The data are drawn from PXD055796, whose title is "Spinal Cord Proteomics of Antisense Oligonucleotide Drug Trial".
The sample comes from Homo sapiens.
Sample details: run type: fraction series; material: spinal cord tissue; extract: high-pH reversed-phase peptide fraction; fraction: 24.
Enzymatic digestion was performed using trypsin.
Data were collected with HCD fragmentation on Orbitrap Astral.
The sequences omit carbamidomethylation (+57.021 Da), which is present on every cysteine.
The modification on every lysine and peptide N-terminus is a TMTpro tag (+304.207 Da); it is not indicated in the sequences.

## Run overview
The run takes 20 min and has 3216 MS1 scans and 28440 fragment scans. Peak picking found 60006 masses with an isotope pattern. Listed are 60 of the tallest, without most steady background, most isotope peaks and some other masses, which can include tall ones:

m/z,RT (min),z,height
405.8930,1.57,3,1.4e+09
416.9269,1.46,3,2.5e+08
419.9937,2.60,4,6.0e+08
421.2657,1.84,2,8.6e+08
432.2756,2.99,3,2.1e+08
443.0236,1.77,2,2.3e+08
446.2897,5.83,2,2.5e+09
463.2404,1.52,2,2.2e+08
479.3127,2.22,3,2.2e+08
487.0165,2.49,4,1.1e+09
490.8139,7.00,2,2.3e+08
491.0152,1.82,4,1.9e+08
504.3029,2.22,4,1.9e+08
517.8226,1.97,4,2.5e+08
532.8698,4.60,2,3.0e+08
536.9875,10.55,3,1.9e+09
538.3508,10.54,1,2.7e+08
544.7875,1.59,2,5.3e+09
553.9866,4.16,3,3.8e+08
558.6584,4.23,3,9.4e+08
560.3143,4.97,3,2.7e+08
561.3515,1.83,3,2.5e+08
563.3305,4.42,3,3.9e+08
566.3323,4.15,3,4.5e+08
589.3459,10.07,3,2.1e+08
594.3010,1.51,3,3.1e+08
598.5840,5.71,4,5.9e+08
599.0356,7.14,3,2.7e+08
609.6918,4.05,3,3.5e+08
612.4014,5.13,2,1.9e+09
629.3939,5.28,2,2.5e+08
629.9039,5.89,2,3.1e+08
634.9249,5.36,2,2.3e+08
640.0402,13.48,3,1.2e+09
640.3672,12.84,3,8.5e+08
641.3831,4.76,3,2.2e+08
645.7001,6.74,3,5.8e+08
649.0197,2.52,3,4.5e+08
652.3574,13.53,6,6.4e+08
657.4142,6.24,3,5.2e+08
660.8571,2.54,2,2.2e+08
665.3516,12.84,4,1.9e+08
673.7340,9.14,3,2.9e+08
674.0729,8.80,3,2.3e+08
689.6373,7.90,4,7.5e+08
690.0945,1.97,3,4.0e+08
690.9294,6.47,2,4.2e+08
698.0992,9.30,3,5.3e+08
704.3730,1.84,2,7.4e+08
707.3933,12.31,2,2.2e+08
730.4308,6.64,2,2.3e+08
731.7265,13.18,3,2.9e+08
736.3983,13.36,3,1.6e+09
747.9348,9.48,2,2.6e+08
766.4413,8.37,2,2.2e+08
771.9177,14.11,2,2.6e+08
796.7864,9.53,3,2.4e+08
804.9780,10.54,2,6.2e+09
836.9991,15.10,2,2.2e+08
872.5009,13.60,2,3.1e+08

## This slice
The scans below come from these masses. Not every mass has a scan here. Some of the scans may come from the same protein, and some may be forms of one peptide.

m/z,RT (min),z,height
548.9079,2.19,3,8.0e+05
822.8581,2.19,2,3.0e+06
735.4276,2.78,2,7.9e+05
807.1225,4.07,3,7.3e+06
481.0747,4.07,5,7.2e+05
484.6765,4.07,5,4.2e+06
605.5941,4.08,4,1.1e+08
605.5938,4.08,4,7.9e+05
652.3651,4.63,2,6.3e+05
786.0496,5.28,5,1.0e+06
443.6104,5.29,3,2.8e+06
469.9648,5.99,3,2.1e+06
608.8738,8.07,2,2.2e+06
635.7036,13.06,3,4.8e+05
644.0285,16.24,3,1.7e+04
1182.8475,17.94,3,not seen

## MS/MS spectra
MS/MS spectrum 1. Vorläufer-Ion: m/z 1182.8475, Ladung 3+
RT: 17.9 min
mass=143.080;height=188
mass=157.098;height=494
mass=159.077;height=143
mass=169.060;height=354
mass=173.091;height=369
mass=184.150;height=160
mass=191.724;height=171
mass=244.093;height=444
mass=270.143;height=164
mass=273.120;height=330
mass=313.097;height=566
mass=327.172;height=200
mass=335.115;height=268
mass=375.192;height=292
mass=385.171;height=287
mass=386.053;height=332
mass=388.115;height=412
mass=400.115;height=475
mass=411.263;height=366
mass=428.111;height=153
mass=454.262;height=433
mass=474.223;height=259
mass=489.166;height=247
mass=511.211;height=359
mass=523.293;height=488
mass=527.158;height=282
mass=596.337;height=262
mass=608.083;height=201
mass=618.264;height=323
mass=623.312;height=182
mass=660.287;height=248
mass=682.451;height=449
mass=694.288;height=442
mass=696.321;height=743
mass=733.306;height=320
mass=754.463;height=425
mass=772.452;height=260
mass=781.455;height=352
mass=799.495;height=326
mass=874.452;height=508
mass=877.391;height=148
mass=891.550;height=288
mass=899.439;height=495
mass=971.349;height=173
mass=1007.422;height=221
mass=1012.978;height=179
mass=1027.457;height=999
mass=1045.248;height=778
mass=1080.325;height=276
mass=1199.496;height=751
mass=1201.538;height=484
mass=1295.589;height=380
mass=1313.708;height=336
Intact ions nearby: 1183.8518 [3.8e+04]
Putative peptide: no peptide assigned

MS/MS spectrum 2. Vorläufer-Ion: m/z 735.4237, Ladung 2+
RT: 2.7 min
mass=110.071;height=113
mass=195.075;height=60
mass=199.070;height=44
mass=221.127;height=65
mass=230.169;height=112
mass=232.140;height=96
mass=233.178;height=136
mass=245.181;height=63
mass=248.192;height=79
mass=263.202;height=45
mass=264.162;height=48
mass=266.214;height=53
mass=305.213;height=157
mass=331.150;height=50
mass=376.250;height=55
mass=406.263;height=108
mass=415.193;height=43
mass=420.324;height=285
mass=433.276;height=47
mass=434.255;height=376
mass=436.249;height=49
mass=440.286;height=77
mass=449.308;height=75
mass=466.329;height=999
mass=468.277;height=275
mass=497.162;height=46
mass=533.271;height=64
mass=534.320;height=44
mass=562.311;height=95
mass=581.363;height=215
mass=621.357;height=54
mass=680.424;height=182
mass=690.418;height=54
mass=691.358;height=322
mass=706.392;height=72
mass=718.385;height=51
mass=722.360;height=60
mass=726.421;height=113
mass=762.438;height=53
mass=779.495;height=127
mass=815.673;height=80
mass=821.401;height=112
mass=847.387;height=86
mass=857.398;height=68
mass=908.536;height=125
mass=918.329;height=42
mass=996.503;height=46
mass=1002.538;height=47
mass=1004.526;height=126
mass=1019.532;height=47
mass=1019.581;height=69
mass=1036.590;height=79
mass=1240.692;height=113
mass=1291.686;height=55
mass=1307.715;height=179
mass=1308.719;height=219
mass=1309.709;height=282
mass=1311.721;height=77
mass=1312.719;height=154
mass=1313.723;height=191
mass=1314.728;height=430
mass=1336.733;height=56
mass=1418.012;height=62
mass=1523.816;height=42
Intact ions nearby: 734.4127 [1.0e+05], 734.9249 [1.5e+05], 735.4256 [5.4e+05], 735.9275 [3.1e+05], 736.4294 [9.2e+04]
Putative peptide: EQQ[Deamidated]VTQK (98%)
From: Rho GTPase-activating protein 6 (ARHGAP6, O43182)
Ion assignments: 305.21 = cleaved tag, 406.26 = a1, 434.26 = b1, 534.32 = a2, 562.31 = b2, 680.42 = y3, 691.36 = b3, 726.42 = precursor-H2O++, 779.50 = y4, 908.54 = y5, 1019.53 = b6, 1019.58 = y6-NH3, 1036.59 = y6

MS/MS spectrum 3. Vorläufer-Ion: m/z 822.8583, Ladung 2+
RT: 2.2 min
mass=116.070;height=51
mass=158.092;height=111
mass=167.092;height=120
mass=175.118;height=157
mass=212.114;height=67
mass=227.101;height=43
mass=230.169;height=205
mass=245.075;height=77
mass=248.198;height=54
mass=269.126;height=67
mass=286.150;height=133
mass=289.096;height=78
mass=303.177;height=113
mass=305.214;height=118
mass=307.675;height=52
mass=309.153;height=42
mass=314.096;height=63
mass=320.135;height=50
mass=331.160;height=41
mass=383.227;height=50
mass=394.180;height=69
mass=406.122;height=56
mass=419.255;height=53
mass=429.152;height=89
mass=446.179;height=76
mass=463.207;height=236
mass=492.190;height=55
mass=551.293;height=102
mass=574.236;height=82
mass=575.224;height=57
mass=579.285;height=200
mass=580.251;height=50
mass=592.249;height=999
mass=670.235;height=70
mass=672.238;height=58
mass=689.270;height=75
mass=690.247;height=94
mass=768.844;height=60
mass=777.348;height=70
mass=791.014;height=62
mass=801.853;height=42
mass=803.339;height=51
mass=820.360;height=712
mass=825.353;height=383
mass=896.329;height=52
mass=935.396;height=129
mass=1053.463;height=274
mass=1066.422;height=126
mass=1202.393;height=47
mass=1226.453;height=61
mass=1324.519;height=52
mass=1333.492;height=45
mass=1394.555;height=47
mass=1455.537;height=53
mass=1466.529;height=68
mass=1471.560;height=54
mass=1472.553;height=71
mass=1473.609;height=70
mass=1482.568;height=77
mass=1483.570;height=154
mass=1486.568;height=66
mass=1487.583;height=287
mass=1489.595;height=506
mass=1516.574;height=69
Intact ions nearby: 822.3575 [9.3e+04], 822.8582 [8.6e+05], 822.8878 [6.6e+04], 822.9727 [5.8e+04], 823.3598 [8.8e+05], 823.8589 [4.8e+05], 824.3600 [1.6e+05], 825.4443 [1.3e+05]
Putative peptide: NCMDIDECQR (99%)
From: Fibrillin-1 (FBN1, P35555)
Ion assignments: 158.09 = y1-NH3, 175.12 = y1, 245.08 = internal DE, 286.15 = y2-NH3, 289.10 = internal CQ, 303.18 = y2, 305.21 = cleaved tag, 419.26 = b1, 446.18 = y3-NH3, 463.21 = y3, 551.29 = a2, 574.24 = y4-H2O, 575.22 = y4-NH3, 579.29 = b2, 592.25 = y4, 689.27 = y5-H2O, 690.25 = y5-NH3, 803.34 = y6-NH3, 820.36 = y6, 825.35 = b4, 935.40 = y7, 1053.46 = b6, 1066.42 = y8, 1226.45 = y9, 1324.52 = b8-H2O

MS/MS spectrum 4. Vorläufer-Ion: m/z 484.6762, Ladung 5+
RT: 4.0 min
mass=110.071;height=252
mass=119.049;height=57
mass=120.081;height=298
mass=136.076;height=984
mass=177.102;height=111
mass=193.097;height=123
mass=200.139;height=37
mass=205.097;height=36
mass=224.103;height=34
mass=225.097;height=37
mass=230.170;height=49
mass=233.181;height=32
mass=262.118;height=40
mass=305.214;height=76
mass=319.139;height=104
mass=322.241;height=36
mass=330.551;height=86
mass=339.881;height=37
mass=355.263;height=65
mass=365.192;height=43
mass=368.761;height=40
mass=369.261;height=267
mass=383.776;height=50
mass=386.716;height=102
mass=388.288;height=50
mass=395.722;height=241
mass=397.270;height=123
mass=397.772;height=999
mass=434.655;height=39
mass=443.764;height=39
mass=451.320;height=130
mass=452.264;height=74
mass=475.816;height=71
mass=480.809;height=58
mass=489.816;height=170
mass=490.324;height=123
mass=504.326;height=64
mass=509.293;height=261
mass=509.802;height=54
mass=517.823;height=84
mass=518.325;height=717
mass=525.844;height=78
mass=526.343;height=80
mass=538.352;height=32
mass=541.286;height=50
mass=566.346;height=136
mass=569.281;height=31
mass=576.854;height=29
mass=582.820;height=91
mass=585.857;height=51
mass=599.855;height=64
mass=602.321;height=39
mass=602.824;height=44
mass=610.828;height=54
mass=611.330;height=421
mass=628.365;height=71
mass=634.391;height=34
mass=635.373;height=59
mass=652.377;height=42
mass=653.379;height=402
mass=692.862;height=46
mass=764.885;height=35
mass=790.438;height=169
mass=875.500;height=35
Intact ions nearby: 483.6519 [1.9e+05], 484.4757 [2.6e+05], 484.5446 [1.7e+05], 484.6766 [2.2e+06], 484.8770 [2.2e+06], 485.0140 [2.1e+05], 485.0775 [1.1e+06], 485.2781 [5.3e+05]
Putative peptide: KGPSGYGFNLHSDK (99%)
From: Na(+)/H(+) exchange regulatory cofactor NHE-RF1 (NHERF1, O14745)
Ion assignments: 110.07 = imm H, 120.08 = imm F, 136.08 = imm Y, 177.10 = internal GF-CO, 205.10 = internal GF, 225.10 = internal HS, 262.12 = internal FN, 305.21 = cleaved tag, 319.14 = internal GFN, 365.19 = internal NLH, 369.26 = b1++, 386.72 = y4-H2O++, 395.72 = y4++, 397.77 = b2++, 451.32 = y1, 452.26 = y5++, 480.81 = b4-H2O++, 489.82 = b4++, 518.33 = b5++, 566.35 = y2, 582.82 = y7++, 599.86 = b6++, 602.32 = y8-H2O++, 602.82 = y8-H2O++ iso1, 611.33 = y8++, 628.37 = b7++, 635.37 = y3-H2O, 653.38 = y3, 692.86 = y9++, 764.89 = y11++, 790.44 = y4

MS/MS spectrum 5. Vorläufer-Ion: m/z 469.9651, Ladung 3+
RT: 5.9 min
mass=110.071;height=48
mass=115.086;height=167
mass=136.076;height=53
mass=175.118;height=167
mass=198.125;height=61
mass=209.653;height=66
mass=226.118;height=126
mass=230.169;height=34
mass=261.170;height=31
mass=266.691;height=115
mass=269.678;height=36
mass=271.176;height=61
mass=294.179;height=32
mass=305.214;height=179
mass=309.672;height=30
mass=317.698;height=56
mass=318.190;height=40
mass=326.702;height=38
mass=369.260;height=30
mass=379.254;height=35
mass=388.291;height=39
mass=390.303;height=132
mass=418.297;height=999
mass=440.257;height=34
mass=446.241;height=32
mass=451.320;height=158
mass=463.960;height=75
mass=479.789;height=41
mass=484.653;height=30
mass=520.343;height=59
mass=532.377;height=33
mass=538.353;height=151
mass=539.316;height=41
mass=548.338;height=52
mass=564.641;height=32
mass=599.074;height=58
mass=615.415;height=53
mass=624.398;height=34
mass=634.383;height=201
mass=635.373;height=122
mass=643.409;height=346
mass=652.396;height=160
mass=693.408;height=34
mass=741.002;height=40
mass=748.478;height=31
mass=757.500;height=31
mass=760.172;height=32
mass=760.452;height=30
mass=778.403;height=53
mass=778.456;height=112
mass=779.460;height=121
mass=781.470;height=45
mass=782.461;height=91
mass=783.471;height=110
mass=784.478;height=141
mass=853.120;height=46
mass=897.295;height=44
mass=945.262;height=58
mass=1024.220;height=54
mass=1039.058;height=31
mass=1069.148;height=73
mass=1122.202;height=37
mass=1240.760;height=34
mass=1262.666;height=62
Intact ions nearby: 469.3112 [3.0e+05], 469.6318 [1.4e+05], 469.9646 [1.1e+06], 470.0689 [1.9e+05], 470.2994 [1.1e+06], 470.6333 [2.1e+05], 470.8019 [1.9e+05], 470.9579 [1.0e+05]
Putative peptide: LPQLNSK (80%) / IPQLNSK (10%)
The sequence fits with Ile and with Leu.
From: Phytanoyl-CoA hydroxylase-interacting protein-like (PHYHIPL, Q96FC7) (or a close relative)
Ion assignments (top candidate): 198.13 = internal PQ-CO, 226.12 = internal PQ, 261.17 = y2-NH3++, 269.68 = y2++, 305.21 = cleaved tag, 317.70 = y3-H2O++, 318.19 = y3-NH3++, 326.70 = y3++, 390.30 = a1, 418.30 = b1, 451.32 = y1, 463.96 = precursor-H2O+++, 520.34 = y2-H2O, 538.35 = y2, 615.42 = a3, 634.38 = y3-H2O, 635.37 = y3-NH3, 643.41 = b3, 652.40 = y3

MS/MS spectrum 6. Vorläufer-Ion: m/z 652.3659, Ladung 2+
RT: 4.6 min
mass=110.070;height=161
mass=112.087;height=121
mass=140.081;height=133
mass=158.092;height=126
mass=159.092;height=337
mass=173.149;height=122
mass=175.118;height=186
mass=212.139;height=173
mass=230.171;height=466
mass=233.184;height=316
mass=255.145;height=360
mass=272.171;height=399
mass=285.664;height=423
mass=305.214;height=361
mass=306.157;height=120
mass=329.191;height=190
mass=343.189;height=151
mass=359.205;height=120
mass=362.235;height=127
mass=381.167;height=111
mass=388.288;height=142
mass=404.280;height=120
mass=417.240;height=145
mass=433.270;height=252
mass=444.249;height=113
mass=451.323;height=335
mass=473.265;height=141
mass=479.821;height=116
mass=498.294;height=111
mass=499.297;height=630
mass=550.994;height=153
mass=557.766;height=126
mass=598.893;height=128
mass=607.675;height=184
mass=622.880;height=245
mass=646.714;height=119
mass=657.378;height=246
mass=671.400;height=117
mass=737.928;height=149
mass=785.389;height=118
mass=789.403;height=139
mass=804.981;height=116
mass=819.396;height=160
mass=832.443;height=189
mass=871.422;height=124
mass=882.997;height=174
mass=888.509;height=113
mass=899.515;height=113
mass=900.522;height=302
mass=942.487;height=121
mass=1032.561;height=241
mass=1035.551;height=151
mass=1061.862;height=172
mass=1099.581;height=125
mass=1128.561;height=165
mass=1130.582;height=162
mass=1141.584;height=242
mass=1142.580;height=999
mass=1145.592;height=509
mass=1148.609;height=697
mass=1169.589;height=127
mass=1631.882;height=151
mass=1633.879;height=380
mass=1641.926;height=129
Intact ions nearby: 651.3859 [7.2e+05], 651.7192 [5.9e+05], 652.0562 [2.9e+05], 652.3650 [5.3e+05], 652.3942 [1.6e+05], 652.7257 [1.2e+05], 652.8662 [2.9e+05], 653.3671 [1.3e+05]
Putative peptide: GHWFLSPR (99%)
From: Phytanoyl-CoA hydroxylase-interacting protein-like (PHYHIPL, Q96FC7) (or a close relative)
Ion assignments: 110.07 = imm H, 112.09 = imm R-NH3, 158.09 = y1-NH3, 159.09 = imm W, 175.12 = y1, 255.15 = y2-NH3, 272.17 = y2, 305.21 = cleaved tag, 359.21 = y3, 362.24 = b1, 473.27 = b5++, 499.30 = b2, 657.38 = a3, 832.44 = b4, 942.49 = y7, 1032.56 = b6

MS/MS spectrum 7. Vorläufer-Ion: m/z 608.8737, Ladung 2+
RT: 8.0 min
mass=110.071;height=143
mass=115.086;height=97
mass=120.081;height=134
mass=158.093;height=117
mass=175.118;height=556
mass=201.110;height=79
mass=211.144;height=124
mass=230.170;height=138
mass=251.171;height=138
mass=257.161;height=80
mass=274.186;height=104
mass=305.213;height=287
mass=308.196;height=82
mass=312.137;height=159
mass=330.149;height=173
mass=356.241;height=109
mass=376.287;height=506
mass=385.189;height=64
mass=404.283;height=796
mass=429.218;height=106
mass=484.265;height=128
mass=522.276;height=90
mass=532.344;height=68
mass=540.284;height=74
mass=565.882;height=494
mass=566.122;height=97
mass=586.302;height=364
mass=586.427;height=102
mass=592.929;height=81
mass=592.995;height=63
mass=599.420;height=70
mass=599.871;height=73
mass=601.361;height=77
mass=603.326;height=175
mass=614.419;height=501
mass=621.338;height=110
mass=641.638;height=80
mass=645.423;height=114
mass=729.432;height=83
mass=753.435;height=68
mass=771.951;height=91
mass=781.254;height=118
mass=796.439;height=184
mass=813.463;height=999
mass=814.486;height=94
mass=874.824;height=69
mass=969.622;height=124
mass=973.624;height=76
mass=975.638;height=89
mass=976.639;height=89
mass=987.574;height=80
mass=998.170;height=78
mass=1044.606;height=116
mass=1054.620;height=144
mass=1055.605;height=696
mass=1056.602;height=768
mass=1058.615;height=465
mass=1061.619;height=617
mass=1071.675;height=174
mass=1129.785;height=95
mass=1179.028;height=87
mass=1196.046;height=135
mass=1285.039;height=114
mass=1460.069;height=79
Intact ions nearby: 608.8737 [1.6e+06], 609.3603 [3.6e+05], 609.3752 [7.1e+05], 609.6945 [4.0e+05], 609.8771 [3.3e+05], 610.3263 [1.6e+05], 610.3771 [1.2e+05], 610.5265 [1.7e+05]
Putative peptide: VPLPMTVR (95%)
From: Phytanoyl-CoA hydroxylase-interacting protein-like (PHYHIPL, Q96FC7) (or a close relative)
Ion assignments: 158.09 = y1-NH3, 175.12 = y1, 257.16 = y2-NH3, 274.19 = y2, 305.21 = cleaved tag, 308.20 = internal PLP, 312.14 = internal PMT-H2O, 330.15 = internal PMT, 376.29 = a1, 404.28 = b1, 429.22 = internal PMTV, 540.28 = internal PLPMT, 586.30 = y5-NH3, 586.43 = a3, 599.87 = precursor-H2O++, 603.33 = y5, 614.42 = b3, 796.44 = y7-NH3, 813.46 = y7

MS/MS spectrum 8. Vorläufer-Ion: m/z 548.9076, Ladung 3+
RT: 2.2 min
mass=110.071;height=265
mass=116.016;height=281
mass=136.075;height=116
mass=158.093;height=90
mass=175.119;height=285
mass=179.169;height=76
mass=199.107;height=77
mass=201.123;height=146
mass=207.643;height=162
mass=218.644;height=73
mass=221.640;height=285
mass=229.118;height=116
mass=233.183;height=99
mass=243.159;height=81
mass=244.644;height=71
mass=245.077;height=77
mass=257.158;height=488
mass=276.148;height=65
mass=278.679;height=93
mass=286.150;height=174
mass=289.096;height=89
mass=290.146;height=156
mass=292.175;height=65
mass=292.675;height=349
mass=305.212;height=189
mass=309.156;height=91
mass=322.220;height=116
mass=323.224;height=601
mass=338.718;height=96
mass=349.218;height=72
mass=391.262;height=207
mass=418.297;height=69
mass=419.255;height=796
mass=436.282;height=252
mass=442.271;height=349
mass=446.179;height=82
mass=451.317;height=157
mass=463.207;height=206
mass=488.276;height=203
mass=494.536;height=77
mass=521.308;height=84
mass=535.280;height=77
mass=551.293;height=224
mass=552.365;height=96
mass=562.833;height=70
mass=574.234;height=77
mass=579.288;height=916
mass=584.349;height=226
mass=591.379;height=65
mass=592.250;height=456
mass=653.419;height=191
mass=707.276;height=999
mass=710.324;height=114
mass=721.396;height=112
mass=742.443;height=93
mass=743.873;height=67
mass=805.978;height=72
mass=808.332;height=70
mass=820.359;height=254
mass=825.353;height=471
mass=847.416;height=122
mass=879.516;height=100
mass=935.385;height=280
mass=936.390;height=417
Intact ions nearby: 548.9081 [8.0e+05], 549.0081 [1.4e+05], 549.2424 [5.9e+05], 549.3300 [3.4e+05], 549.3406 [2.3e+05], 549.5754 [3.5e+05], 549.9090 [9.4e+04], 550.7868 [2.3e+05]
Same neutral mass as scan 3, in a different charge state and at about the same time. Shared peaks include that scan's b1, b2, b4, y1, y3, y4, y6 and y7.
Putative peptide: NCMDIDECQR (99%)
From: Fibrillin-1 (FBN1, P35555)
Ion assignments: 158.09 = y1-NH3, 175.12 = y1, 201.12 = internal DI-CO, 229.12 = internal DI, 245.08 = internal DE, 286.15 = y2-NH3, 289.10 = internal CQ, 305.21 = cleaved tag, 391.26 = a1, 419.26 = b1, 446.18 = y3-NH3, 463.21 = y3, 551.29 = a2, 574.23 = y4-H2O, 579.29 = b2, 592.25 = y4, 707.28 = y5, 710.32 = b3, 808.33 = b4-NH3, 820.36 = y6, 825.35 = b4, 935.39 = y7

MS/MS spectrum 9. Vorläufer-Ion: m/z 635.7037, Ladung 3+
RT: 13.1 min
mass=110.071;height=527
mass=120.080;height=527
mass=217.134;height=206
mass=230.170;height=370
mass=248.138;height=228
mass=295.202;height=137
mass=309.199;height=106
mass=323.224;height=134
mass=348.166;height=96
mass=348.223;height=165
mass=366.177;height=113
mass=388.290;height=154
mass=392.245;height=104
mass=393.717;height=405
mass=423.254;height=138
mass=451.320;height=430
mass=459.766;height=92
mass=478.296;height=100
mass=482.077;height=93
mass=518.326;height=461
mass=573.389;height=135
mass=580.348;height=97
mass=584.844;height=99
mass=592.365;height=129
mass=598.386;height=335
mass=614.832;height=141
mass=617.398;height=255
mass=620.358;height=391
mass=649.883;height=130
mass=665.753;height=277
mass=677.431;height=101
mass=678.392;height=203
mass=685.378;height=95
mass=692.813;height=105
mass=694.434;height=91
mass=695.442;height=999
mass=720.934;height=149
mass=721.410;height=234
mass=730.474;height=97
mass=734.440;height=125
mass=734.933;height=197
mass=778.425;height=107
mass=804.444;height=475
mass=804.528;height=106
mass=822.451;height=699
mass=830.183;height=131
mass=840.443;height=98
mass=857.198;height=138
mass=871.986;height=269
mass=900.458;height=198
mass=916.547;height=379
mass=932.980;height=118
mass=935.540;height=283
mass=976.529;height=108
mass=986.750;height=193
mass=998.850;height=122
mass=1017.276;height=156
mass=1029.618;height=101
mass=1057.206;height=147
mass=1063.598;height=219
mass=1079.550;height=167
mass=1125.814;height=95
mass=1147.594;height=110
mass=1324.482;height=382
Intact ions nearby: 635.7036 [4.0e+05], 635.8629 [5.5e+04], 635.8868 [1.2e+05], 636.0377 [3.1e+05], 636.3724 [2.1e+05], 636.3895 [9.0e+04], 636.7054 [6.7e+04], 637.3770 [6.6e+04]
Putative peptide: SLDTTLQFPFK (99%)
From: Proto-oncogene vav (VAV1, P15498)
Ion assignments: 120.08 = imm F, 348.22 = y3++, 392.25 = b1, 451.32 = y1, 592.37 = a3, 598.39 = y2, 620.36 = b3, 677.43 = y3-H2O, 695.44 = y3, 721.41 = b4, 804.44 = b5-H2O, 822.45 = b5, 935.54 = b6, 1063.60 = b7

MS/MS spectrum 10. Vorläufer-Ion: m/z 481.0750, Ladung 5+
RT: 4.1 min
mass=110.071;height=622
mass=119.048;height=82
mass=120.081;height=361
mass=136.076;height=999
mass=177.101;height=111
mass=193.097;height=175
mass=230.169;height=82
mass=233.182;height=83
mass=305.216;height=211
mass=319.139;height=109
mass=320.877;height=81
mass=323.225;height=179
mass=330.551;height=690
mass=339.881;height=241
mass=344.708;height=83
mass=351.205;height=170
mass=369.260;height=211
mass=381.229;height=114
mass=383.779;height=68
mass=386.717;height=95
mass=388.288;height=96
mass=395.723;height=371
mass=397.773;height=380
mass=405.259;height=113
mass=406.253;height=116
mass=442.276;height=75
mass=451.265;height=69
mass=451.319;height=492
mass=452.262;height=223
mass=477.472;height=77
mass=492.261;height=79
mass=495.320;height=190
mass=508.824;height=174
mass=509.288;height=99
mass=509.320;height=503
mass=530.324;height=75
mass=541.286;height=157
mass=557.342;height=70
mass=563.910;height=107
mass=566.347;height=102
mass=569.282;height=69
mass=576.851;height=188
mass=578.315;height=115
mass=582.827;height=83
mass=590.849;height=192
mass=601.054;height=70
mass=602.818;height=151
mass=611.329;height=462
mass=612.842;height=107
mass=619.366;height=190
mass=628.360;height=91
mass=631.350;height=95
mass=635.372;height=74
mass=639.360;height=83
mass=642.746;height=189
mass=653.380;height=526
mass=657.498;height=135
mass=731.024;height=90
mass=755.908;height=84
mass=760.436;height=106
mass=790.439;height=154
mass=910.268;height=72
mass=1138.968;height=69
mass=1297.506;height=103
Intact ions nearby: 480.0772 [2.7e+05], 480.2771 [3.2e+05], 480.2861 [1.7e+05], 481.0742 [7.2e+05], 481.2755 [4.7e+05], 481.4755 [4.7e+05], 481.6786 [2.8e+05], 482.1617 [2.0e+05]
Compared with scan 4, this peptide measures about 18.01 Da lighter. The peaks in common include scan 4's y1, y2, y3, y4, y4++, y5++, y7++ and y8++. Shifted by that mass, divided by the ion's charge: scan 4's b5++ to 509.32, b6++ to 590.85, b7++ to 619.37.
Putative peptide: KGPS[Dehydrated]GYGFNLHSDK (85%) / something unlisted (15%)
From: Na(+)/H(+) exchange regulatory cofactor NHE-RF1 (NHERF1, O14745)
Ion assignments: 110.07 = imm H, 120.08 = imm F, 136.08 = imm Y, 305.22 = cleaved tag, 319.14 = internal GFN, 369.26 = b1++, 386.72 = y4-H2O++, 395.72 = y4++, 397.77 = b2++, 451.32 = y1, 452.26 = y5++, 477.47 = precursor-H2O^5, 509.29 = y6++, 509.32 = b5++, 566.35 = y2, 582.83 = y7++, 590.85 = b6++, 602.82 = y8-NH3++, 611.33 = y8++, 619.37 = b7++, 635.37 = y3-H2O, 653.38 = y3, 790.44 = y4

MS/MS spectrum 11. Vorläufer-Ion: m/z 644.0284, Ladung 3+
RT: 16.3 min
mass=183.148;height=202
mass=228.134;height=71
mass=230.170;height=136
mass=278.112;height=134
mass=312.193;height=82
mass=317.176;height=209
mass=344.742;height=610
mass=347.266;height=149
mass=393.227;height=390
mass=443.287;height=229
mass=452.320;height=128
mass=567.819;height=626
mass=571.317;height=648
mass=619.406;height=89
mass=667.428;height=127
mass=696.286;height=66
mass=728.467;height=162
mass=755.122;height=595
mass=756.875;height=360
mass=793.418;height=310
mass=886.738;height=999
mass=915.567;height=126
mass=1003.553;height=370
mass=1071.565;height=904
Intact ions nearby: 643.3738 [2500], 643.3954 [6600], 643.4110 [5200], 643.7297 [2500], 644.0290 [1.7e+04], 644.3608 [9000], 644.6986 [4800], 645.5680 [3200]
Putative peptide: unidentified

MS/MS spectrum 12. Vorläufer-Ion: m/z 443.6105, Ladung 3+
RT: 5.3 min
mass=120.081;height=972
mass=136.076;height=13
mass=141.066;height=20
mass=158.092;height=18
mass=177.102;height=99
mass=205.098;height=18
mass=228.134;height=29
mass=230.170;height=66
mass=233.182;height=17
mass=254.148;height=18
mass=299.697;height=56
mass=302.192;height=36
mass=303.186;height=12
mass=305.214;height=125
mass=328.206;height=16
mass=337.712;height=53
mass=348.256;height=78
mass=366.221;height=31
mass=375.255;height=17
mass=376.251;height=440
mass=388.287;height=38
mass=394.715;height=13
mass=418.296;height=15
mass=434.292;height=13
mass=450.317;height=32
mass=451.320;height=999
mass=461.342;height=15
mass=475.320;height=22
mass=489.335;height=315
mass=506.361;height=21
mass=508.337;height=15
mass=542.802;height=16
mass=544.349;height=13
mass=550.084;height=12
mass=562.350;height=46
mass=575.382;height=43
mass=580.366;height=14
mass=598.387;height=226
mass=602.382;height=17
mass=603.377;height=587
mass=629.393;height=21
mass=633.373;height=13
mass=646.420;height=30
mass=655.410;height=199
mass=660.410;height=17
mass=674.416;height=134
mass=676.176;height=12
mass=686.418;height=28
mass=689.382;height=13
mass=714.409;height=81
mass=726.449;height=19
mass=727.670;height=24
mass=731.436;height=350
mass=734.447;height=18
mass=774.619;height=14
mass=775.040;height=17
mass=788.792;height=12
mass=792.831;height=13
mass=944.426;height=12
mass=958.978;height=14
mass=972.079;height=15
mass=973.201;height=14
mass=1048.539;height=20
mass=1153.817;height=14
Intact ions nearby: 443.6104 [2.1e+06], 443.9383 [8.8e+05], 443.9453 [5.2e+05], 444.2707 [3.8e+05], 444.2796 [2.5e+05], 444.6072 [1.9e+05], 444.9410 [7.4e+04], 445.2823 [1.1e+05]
Putative peptide: LANAFGK (60%) / LAANFGK (10%) / something unlisted (30%)
The peaks leave doubt about the order of one residue pair.
Ion assignments (top candidate): 120.08 = imm F, 177.10 = internal FG-CO, 205.10 = internal FG, 305.21 = cleaved tag, 328.21 = y3++, 418.30 = b1, 434.29 = y1-NH3, 451.32 = y1, 461.34 = a2, 489.34 = b2, 508.34 = y2, 575.38 = a3, 603.38 = b3, 646.42 = a4, 655.41 = y3, 674.42 = b4, 726.45 = y4

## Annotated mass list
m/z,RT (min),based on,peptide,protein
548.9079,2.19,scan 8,NCMDIDECQR,FBN1
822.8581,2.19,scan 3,NCMDIDECQR,FBN1
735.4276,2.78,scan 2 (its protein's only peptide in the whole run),EQQ[Deamidated]VTQK,ARHGAP6 (rests on one peptide)
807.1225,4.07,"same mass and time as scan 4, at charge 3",KGPSGYGFNLHSDK,NHERF1
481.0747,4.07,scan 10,KGPS[Dehydrated]GYGFNLHSDK,NHERF1
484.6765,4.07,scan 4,KGPSGYGFNLHSDK,NHERF1
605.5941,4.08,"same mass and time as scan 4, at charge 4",KGPSGYGFNLHSDK,NHERF1
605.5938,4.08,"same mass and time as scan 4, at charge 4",KGPSGYGFNLHSDK,NHERF1
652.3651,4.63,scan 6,GHWFLSPR,PHYHIPL (or a close relative)
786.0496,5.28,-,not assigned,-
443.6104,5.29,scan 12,LANAFGK (uncertain),-
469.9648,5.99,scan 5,LPQLNSK (I or L uncertain),PHYHIPL (or a close relative)
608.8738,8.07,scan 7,VPLPMTVR,PHYHIPL (or a close relative)
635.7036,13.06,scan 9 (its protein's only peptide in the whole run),SLDTTLQFPFK,VAV1 (rests on one peptide)
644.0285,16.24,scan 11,not assigned,-
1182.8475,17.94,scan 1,not assigned,-

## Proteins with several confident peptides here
- Scans 5, 6 and 7: 3 peptides of Phytanoyl-CoA hydroxylase-interacting protein-like (PHYHIPL, Q96FC7). These scans cover residues 112-127 and 300-306 of its 376 residues. Each could also come from a close relative.